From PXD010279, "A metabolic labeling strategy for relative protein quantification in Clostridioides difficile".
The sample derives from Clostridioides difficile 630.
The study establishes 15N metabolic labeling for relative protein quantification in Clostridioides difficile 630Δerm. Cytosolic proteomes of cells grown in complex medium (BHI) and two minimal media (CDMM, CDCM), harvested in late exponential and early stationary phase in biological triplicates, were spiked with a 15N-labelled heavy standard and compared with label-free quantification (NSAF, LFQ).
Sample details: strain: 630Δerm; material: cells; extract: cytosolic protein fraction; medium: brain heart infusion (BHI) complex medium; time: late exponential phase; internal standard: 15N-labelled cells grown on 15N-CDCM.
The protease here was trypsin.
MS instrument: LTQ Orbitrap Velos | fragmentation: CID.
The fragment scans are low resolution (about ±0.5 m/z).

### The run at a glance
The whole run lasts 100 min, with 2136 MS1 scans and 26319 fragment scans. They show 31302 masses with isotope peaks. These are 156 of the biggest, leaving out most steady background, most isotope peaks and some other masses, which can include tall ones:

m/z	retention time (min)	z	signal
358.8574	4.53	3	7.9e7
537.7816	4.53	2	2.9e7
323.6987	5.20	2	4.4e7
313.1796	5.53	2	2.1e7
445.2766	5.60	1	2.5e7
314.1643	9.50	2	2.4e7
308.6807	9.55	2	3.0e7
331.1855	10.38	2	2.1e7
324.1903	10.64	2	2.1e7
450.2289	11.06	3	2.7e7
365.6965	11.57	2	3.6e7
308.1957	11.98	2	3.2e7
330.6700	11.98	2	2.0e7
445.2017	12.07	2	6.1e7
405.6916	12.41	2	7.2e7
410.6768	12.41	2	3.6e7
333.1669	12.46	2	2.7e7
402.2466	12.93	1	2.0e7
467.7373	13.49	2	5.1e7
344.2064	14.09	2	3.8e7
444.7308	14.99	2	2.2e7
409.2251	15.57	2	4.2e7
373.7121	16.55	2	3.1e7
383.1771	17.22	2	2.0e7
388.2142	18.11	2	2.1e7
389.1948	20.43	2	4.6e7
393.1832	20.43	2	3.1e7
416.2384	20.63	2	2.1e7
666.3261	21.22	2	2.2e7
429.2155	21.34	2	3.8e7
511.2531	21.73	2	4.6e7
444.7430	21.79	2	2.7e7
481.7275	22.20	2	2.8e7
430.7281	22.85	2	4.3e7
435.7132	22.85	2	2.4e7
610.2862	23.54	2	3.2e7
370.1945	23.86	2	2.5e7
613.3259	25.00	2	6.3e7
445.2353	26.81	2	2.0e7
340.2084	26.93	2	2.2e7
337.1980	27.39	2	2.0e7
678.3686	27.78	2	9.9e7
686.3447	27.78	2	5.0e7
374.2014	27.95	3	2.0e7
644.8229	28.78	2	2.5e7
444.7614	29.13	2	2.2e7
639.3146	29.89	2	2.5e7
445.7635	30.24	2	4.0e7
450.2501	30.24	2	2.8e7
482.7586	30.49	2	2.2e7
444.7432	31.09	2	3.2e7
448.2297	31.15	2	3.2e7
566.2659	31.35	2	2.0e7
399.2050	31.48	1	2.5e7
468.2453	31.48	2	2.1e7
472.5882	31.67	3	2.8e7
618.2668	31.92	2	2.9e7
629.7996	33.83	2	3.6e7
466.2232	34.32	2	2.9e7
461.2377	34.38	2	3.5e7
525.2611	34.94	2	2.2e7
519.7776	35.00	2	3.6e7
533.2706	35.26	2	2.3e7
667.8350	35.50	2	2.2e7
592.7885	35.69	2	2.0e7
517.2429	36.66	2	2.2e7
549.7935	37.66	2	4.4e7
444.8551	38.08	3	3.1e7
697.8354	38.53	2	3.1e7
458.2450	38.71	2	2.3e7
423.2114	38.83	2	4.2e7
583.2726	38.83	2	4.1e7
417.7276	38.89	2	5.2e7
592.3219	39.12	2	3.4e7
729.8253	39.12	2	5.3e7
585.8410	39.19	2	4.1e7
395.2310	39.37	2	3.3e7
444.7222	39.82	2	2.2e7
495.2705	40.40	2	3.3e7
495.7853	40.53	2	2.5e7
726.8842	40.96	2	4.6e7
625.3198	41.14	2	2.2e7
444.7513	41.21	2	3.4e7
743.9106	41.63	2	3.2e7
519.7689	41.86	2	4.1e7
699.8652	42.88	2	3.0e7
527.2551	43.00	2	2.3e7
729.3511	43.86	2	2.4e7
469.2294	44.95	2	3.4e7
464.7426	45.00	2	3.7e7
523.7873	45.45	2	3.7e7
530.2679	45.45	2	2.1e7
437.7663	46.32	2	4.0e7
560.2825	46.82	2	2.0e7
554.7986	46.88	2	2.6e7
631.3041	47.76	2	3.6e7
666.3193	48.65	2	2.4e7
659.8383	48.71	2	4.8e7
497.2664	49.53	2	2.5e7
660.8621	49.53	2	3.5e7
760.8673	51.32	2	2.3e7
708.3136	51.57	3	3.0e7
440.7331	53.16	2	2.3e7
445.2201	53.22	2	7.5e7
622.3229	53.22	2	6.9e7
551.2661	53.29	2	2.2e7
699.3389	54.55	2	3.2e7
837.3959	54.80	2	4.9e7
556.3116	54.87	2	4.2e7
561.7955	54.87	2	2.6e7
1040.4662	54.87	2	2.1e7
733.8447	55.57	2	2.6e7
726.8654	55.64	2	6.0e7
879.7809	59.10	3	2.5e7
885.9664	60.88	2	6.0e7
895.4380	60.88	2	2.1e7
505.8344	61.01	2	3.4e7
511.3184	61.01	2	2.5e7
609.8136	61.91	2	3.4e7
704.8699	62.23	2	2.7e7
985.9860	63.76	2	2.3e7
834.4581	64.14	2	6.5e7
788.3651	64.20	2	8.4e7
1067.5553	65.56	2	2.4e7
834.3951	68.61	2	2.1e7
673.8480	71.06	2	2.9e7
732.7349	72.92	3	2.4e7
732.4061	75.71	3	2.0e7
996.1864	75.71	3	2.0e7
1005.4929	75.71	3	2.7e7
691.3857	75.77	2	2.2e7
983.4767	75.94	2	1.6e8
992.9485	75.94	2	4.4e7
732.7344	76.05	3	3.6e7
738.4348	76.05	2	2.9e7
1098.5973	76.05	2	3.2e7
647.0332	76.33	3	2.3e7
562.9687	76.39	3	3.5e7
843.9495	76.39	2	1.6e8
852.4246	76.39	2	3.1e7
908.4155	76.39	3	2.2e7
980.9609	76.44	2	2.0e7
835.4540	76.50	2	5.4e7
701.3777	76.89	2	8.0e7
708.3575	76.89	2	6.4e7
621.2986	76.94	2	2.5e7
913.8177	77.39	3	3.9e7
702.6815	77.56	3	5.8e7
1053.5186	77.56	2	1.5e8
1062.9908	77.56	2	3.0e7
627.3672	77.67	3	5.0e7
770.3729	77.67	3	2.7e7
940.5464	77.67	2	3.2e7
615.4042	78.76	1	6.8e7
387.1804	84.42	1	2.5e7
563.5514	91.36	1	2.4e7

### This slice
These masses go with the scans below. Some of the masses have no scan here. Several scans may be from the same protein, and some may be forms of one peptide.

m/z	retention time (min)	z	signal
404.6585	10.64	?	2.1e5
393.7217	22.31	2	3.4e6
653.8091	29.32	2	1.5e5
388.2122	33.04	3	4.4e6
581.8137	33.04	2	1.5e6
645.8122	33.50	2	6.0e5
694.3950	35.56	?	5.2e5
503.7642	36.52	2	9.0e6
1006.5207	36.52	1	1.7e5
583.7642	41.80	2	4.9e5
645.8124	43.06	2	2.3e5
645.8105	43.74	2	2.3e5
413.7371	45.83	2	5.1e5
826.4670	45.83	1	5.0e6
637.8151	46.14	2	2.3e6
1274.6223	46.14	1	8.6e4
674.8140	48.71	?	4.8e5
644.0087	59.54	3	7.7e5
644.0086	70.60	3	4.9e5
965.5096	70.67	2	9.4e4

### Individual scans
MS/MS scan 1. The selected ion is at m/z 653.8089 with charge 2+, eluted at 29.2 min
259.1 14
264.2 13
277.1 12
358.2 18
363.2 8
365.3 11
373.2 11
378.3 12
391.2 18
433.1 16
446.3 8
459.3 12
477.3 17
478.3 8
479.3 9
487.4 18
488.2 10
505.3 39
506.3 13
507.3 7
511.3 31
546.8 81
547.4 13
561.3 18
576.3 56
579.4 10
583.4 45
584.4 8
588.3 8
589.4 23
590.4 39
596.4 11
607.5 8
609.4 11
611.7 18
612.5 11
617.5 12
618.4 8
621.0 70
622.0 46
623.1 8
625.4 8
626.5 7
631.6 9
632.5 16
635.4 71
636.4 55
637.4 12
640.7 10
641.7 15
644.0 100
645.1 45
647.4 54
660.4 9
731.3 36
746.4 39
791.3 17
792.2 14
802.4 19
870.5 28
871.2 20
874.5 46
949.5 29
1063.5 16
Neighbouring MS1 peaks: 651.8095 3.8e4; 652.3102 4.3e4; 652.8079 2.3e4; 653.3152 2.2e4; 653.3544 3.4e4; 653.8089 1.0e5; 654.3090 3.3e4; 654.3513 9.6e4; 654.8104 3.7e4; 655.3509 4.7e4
Ion assignments: y3 (358.2); y4 (505.3); y5 (576.3); y6 (647.4); y7 (746.4); y8 (874.5); y9++ (511.3); y10++ (546.8); y11++ (596.4); b4 (433.1); b5 (561.3); b6 (660.4); b7 (731.3); b8 (802.4); b9 (949.5); b10 (1063.5); y4-H2O (487.4); y4 iso1 (506.3)
First choice: DVAM[Oxidation]QVAAM[Oxidation]NPK (confidence 99%)
Source protein: Elongation factor Ts (tsf, Q185S9)

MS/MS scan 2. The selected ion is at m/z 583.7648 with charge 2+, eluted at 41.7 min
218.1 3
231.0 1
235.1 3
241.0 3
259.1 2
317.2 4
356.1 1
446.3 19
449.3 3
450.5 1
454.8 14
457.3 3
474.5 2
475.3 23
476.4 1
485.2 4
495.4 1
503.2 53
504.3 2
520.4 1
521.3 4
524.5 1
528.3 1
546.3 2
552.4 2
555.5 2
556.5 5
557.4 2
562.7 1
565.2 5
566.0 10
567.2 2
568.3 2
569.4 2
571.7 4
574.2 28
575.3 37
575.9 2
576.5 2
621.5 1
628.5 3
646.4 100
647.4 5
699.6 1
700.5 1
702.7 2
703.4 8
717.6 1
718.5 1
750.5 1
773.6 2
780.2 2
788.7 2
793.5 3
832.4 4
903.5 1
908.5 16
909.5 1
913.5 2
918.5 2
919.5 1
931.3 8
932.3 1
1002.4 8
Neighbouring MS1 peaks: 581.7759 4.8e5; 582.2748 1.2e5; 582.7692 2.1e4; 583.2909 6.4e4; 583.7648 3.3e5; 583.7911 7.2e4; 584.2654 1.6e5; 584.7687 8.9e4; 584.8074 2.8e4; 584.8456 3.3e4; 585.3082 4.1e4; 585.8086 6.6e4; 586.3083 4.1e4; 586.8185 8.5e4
Ion assignments: y2 (218.1); y3 (317.2); y4 (446.3); y6 (646.4); y7 (793.5); y8 (908.5); y8++ (454.8); b2 (259.1); b4 (521.3); y6-H2O (628.5); b2-H2O (241.0); b4-H2O (503.2); b5-H2O (574.2); b6-H2O (703.4); b7-H2O (832.4); b8-H2O (931.3); b9-H2O (1002.4); y6 iso1 (647.4); y8 iso1 (909.5); b8-H2O iso1 (932.3)
First choice: EEN[Deamidated]FAEEVAK (confidence 99%)
Source protein: Elongation factor Ts (tsf, Q185S9)

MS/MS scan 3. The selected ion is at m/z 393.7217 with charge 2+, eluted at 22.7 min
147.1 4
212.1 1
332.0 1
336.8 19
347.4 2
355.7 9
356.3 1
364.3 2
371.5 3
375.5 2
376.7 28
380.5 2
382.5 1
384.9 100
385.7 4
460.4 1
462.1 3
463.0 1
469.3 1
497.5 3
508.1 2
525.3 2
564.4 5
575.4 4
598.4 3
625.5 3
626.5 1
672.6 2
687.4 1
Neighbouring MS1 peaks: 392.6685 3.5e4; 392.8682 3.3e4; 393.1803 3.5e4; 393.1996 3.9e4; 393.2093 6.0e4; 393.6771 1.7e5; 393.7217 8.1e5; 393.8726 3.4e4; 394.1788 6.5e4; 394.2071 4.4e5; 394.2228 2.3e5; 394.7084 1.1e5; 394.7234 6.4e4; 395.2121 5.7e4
Ion assignments: y1 (147.1); y5 (575.4); y6++ (336.8); precursor-H2O++ (384.9)
First choice: NPDITVK (confidence 98%)
Source protein: Elongation factor Ts (tsf, Q185S9)

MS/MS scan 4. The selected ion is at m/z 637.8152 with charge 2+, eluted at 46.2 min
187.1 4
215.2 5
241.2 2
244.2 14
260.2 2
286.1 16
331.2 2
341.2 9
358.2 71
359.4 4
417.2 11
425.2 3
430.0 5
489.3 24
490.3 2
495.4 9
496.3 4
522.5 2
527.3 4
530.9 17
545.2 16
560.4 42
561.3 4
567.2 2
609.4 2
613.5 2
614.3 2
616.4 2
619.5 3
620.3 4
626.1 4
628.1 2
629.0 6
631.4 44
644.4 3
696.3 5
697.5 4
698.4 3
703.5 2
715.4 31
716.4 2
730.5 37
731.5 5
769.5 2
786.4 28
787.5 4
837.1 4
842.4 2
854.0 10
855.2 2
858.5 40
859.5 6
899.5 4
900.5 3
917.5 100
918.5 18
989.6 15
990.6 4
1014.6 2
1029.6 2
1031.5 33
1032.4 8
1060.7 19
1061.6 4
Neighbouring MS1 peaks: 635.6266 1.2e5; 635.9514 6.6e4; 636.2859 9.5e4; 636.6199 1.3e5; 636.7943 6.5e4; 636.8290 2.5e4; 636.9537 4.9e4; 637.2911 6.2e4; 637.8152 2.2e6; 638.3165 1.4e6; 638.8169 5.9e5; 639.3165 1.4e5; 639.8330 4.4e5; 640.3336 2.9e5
Against scan 1, this peptide measures about 31.99 Da lighter. Shared peaks include scan 1's y3. Shifted by that mass, divided by the ion's charge: that scan's b9 to 917.5, b10 to 1031.5, y9++ to 495.4, y10++ to 530.9.
Ion assignments: y2 (244.2); y3 (358.2); y4 (489.3); y5 (560.4); y6 (631.4); y7 (730.5); y8 (858.5); y8++ (430.0); y9 (989.6); y9++ (495.4); y10 (1060.7); y10++ (530.9); b2 (215.2); b3 (286.1); b4 (417.2); b5 (545.2); b6 (644.4); b7 (715.4); b8 (786.4); b9 (917.5); b10 (1031.5); y3-NH3 (341.2); b5-H2O (527.3); b8-NH3 (769.5); b9-H2O (899.5); a2 (187.1); a6 (616.4); precursor-H2O++ (629.0); y3 iso1 (359.4); y4 iso1 (490.3); y5 iso1 (561.3); b7 iso1 (716.4); y7 iso1 (731.5); b8 iso1 (787.5); y8 iso1 (859.5); b9 iso1 (918.5); y9 iso1 (990.6); b10 iso1 (1032.4); y10 iso1 (1061.6)
First choice: DVAMQVAAMNPK (confidence 99%)
Source protein: Elongation factor Ts (tsf, Q185S9)

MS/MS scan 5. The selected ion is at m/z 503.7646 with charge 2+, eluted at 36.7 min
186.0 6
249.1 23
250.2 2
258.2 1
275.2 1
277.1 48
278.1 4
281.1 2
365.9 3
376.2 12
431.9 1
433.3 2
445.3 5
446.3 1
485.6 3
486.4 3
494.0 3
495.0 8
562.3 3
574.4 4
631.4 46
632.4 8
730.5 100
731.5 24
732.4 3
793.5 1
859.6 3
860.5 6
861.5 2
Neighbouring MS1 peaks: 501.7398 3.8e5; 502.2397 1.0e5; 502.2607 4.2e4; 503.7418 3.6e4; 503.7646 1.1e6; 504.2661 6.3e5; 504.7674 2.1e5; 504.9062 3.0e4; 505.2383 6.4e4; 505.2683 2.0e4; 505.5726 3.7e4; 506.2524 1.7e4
Ion assignments: y4 (445.3); y5 (574.4); y6 (631.4); y7 (730.5); y7++ (365.9); y8 (859.6); b2 (277.1); b3 (376.2); b4 (433.3); b5 (562.3); b7 (732.4); b8 (860.5); a2 (249.1); precursor-H2O++ (495.0); y4 iso1 (446.3); y6 iso1 (632.4); y7 iso1 (731.5); b8 iso1 (861.5)
First choice: FEVGEGIQK (confidence 99%)
Source protein: Elongation factor Ts (tsf, Q185S9)

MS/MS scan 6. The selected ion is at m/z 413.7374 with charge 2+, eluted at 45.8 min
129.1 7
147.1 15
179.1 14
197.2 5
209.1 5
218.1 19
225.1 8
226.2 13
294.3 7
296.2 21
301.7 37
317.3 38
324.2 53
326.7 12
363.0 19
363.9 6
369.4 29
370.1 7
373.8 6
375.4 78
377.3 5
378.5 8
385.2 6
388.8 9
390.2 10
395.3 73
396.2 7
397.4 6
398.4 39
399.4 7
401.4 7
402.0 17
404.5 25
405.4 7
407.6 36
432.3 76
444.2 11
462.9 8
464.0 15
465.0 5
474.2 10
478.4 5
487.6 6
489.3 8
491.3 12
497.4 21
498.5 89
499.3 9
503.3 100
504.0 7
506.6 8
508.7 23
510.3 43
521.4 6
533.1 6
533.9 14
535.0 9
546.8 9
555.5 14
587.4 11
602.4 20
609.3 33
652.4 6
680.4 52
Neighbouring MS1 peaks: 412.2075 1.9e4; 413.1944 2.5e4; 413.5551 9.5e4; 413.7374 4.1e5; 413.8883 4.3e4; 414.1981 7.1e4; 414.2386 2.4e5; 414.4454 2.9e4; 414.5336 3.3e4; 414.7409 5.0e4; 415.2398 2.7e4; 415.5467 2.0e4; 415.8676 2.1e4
Ion assignments: y1 (147.1); y2 (218.1); y3 (317.3); y4 (432.3); y5 (503.3); y6 (602.4); y6++ (301.7); b2 (225.1); b3 (324.2); b4 (395.3); b5 (510.3); b6 (609.3); b7 (680.4); y1-H2O (129.1); b4-H2O (377.3); a2 (197.2); a3 (296.2); a7 (652.4); b4 iso1 (396.2)
First choice: [Gln->pyro-Glu]-QLVADVAK (confidence 99%)
Source protein: Elongation factor Ts (tsf, Q185S9)

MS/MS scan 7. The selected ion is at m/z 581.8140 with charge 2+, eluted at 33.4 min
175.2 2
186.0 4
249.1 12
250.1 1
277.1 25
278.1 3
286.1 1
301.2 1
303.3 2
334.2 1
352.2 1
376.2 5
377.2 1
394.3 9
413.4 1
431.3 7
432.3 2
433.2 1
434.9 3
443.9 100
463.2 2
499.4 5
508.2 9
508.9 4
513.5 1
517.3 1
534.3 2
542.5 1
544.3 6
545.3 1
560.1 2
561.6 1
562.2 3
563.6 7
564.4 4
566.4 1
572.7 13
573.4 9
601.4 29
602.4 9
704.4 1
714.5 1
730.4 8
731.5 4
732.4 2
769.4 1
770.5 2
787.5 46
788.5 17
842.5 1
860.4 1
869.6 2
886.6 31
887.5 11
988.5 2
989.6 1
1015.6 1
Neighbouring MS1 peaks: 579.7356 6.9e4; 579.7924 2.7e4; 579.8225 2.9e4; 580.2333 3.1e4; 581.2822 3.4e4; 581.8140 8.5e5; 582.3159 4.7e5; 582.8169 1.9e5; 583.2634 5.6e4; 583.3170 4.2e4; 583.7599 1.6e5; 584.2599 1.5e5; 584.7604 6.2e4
Relative to scan 5, the neutral mass is about 156.10 Da heavier. Recurring here: scan 5's b2, b3, b5 and b7. Moved by the same mass, divided by the ion's charge: scan 5's y4 to 601.4 (y5 here), y5 to 730.4 (y6 here), y6 to 787.5 (y7 here), y7 to 886.6 (y8 here), y7++ to 443.9 (y8++ here).
Ion assignments: y1 (175.2); y2 (303.3); y3 (431.3); y5 (601.4); y6 (730.4); y7 (787.5); y7++ (394.3); y8 (886.6); y8++ (443.9); y9++ (508.2); b2 (277.1); b3 (376.2); b5 (562.2); b7 (732.4); b9 (988.5); y8-H2O++ (434.9); y9-H2O++ (499.4); a2 (249.1); precursor-H2O++ (572.7); b3 iso1 (377.2); y3 iso1 (432.3); y5 iso1 (602.4); y6 iso1 (731.5); y7 iso1 (788.5); y8 iso1 (887.5); b9 iso1 (989.6)
First choice: FEVGEGIQKR (confidence 99%)
Source protein: Elongation factor Ts (tsf, Q185S9)

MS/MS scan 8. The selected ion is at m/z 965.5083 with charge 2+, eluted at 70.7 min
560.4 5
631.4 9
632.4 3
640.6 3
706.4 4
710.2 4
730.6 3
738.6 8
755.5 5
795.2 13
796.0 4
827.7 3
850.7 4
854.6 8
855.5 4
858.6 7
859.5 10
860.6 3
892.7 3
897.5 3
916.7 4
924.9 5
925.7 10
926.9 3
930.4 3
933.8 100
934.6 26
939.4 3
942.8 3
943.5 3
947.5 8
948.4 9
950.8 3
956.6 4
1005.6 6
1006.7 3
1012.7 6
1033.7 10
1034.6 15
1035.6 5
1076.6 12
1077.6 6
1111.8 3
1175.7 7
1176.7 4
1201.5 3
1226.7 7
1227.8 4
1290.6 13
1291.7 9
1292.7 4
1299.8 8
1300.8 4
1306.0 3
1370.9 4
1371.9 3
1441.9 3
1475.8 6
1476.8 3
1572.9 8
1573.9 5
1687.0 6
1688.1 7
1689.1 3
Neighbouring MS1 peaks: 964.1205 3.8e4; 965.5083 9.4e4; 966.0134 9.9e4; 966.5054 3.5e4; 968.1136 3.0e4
Against scan 4, this peptide measures about 655.39 Da heavier. The peaks in common include that scan's y5, y6, y7 and y8. Moved by the same mass: that scan's b6 to 1299.8 (b12 here), b7 to 1370.9 (b13 here), b8 to 1441.9 (b14 here), b9 to 1572.9 (b15 here), b10 to 1687.0 (b16 here).
Ion assignments: y5 (560.4); y6 (631.4); y7 (730.6); y8 (858.6); y9 (1005.6); y10 (1076.6); y11 (1175.7); y12 (1290.6); y14 (1475.8); y15++ (795.2); y16++ (859.5); b6 (640.6); b7 (755.5); b8 (854.6); b9 (925.7); b12 (1299.8); b13 (1370.9); b14 (1441.9); b15 (1572.9); b16 (1687.0); precursor-H2O++ (956.6); y6 iso1 (632.4); b8 iso1 (855.5); b9 iso1 (926.9); y9 iso1 (1006.7); y10 iso1 (1077.6); y11 iso1 (1176.7); y12 iso1 (1291.7); b12 iso1 (1300.8); b13 iso1 (1371.9); y14 iso1 (1476.8); b15 iso1 (1573.9); b16 iso1 (1688.1)
First choice: VLELGKDVAM[Oxidation]QVAAMNPK (confidence 99%)
Source protein: Elongation factor Ts (tsf, Q185S9)

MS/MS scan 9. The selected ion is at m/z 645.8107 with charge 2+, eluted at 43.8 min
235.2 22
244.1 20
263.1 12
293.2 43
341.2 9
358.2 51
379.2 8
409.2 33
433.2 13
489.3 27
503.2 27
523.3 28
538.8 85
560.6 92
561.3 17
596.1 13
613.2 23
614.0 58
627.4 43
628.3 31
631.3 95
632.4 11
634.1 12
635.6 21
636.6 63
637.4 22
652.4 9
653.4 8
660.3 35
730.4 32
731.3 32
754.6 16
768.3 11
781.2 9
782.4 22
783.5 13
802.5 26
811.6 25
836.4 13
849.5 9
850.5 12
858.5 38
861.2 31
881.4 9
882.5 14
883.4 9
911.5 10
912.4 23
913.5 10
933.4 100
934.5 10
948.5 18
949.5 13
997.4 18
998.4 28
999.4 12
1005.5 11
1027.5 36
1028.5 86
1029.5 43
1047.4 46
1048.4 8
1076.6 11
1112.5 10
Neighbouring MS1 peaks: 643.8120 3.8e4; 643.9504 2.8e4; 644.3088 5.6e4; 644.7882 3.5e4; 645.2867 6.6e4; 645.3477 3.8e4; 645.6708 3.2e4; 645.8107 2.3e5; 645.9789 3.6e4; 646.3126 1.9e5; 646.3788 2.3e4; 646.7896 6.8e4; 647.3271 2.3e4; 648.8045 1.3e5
Compared with scan 1, this peptide measures about 16.00 Da lighter. Shared peaks include scan 1's b4, b5, b6, b8 and y3. Moved by the same mass: that scan's b9 to 933.4, b10 to 1047.4, y4 to 489.3, y6 to 631.3, y7 to 730.4.
Ion assignments: y2 (244.1); y3 (358.2); y4 (489.3); y6 (631.3); y7 (730.4); y8 (858.5); y9 (1005.5); y9++ (503.2); y10 (1076.6); y10++ (538.8); b4 (433.2); b5 (561.3); b6 (660.3); b8 (802.5); b9 (933.4); b10 (1047.4); precursor-H2O++ (636.6); y6 iso1 (632.4); b9 iso1 (934.5); b10 iso1 (1048.4)
First choice: DVAM[Oxidation]QVAAMNPK (confidence 99%)
Source protein: Elongation factor Ts (tsf, Q185S9)

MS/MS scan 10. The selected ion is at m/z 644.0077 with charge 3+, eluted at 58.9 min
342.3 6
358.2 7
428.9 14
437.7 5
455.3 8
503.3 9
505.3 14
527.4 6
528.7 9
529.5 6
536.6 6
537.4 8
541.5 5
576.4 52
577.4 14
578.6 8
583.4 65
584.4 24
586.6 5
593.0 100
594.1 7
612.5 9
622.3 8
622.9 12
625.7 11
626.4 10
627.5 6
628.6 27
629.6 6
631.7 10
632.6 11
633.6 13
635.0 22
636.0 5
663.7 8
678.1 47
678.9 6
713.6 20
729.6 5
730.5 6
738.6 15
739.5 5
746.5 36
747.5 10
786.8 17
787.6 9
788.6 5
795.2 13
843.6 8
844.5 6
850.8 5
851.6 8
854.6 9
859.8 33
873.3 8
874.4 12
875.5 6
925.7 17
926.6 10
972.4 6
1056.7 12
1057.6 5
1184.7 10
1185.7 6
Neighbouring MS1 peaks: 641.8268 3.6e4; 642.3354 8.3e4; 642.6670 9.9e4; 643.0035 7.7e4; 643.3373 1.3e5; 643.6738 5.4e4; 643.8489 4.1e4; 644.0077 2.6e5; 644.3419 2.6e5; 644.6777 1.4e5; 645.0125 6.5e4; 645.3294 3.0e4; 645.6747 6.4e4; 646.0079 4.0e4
The same neutral mass as scan 8, at another charge, but 12 min earlier. A modification may sit on another residue here, which would move the fragments between the two sites. Shared peaks include that scan's b8, b9, y15++ and y16++.
Ion assignments: y3 (358.2); y4 (505.3); y5 (576.4); y7 (746.5); y8 (874.4); y9++ (503.3); y14++ (738.6); y15++ (795.2); y16++ (859.8); b3 (342.3); b4 (455.3); b8 (854.6); b9 (925.7); b10 (1056.7); b10++ (528.7); b11 (1184.7); b11++ (593.0); b13++ (678.1); b14++ (713.6); b12-H2O++ (633.6); y5 iso1 (577.4); y7 iso1 (747.5); y8 iso1 (875.5); b9 iso1 (926.6); b10 iso1 (1057.6); b11 iso1 (1185.7)
First choice: VLELGKDVAMQVAAM[Oxidation]NPK (confidence 99%)
Source protein: Elongation factor Ts (tsf, Q185S9)

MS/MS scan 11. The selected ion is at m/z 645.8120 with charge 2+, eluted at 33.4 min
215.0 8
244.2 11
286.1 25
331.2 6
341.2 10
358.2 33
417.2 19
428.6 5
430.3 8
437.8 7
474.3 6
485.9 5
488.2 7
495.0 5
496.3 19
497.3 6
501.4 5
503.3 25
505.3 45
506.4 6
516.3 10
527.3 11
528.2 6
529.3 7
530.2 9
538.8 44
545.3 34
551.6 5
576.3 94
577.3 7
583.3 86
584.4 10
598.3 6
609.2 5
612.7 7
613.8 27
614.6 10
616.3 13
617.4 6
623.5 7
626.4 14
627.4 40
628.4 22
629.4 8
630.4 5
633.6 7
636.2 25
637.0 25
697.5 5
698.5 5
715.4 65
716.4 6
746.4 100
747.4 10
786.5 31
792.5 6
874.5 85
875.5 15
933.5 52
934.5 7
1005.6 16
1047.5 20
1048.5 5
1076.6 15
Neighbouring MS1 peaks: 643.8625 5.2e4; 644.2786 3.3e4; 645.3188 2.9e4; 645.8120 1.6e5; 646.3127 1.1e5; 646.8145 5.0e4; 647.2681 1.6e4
Same precursor as scan 9, but 10 min earlier. A modification may sit on another residue here, which would move the fragments between the two sites. The peaks in common include scan 9's b9, b10, y2, y3, y9, y9++, y10 and y10++.
Ion assignments: y2 (244.2); y3 (358.2); y4 (505.3); y5 (576.3); y7 (746.4); y8 (874.5); y8++ (437.8); y9 (1005.6); y9++ (503.3); y10 (1076.6); y10++ (538.8); b3 (286.1); b4 (417.2); b5 (545.3); b7 (715.4); b8 (786.5); b9 (933.5); b10 (1047.5); y3-NH3 (341.2); y4-NH3 (488.2); b5-H2O (527.3); b6-H2O (626.4); b7-H2O (697.5); precursor-H2O++ (637.0); y4 iso1 (506.4); y5 iso1 (577.3); b7 iso1 (716.4); y7 iso1 (747.4); y8 iso1 (875.5); b9 iso1 (934.5); b10 iso1 (1048.5)
First choice: DVAMQVAAM[Oxidation]NPK (confidence 99%)
Source protein: Elongation factor Ts (tsf, Q185S9)

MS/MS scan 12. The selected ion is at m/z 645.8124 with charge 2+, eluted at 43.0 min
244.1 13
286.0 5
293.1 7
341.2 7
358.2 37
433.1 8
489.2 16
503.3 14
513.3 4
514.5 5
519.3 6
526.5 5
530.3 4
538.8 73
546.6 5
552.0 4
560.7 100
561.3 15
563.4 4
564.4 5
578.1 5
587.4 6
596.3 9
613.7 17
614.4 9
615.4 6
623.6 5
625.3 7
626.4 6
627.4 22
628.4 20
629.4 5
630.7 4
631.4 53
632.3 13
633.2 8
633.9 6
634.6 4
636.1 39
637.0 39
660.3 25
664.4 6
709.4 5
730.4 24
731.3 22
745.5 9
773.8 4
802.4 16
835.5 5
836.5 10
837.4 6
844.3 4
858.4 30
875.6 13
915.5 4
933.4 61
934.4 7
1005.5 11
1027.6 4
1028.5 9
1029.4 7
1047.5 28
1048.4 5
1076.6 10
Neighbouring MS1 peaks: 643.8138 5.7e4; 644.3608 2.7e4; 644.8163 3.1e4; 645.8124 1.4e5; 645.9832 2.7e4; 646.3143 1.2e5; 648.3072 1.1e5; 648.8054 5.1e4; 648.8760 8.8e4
The same precursor as scan 11, but 10 min later. A modification may sit on another residue here, which would move the fragments between the two sites. The peaks in common include that scan's b9, b10, y2, y3, y9, y9++, y10 and y10++.
Ion assignments: y2 (244.1); y3 (358.2); y4 (489.2); y6 (631.4); y7 (730.4); y8 (858.4); y9 (1005.5); y9++ (503.3); y10 (1076.6); y10++ (538.8); b3 (286.0); b4 (433.1); b5 (561.3); b6 (660.3); b8 (802.4); b9 (933.4); b10 (1047.5); y3-NH3 (341.2); y6-NH3 (614.4); b9-H2O (915.5); y6 iso1 (632.3); b9 iso1 (934.4); b10 iso1 (1048.4)
First choice: DVAM[Oxidation]QVAAMNPK (confidence 99%)
Source protein: Elongation factor Ts (tsf, Q185S9)

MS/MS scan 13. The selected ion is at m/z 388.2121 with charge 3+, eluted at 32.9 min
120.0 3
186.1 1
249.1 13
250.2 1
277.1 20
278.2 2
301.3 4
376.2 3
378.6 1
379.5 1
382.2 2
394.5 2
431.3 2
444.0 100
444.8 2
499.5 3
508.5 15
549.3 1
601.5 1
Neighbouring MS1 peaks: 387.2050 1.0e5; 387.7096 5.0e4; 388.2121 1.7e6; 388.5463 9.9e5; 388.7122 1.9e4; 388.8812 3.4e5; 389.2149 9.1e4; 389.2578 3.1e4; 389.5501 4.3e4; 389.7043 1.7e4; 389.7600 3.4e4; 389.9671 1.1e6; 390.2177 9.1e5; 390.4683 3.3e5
Same neutral mass as scan 7, in a different charge state. The peaks in common include scan 7's b2, b3, y8++ and y9++.
Ion assignments: y8++ (444.0); y9++ (508.5); b2 (277.1); b3 (376.2); y9-H2O++ (499.5); a2 (249.1)
First choice: FEVGEGIQKR (confidence 99%)
Source protein: Elongation factor Ts (tsf, Q185S9)

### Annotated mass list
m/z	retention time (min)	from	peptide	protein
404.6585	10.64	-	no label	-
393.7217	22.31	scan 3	NPDITVK	tsf
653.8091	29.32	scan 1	DVAM[Oxidation]QVAAM[Oxidation]NPK	tsf
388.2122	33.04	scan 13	FEVGEGIQKR	tsf
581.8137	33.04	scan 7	FEVGEGIQKR	tsf
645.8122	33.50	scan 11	DVAMQVAAM[Oxidation]NPK	tsf
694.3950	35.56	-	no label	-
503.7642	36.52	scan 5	FEVGEGIQK	tsf
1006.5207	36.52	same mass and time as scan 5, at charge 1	FEVGEGIQK	tsf
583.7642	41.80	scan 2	EEN[Deamidated]FAEEVAK	tsf
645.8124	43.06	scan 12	DVAM[Oxidation]QVAAMNPK	tsf
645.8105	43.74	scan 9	DVAM[Oxidation]QVAAMNPK	tsf
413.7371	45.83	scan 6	[Gln->pyro-Glu]-QLVADVAK	tsf
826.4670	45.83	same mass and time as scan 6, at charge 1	[Gln->pyro-Glu]-QLVADVAK	tsf
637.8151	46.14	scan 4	DVAMQVAAMNPK	tsf
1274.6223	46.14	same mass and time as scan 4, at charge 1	DVAMQVAAMNPK	tsf
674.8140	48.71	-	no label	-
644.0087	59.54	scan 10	VLELGKDVAMQVAAM[Oxidation]NPK	tsf
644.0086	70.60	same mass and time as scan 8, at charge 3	VLELGKDVAM[Oxidation]QVAAMNPK	tsf
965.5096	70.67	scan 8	VLELGKDVAM[Oxidation]QVAAMNPK	tsf

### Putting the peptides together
- Scans 1, 2, 3, 4, 5, 6, 7, 8, 9, 10, 11, 12 and 13: 7 peptides of Elongation factor Ts (tsf, Q185S9). These scans cover residues 178-195, 253-267 and 281-300 of its 303 residues.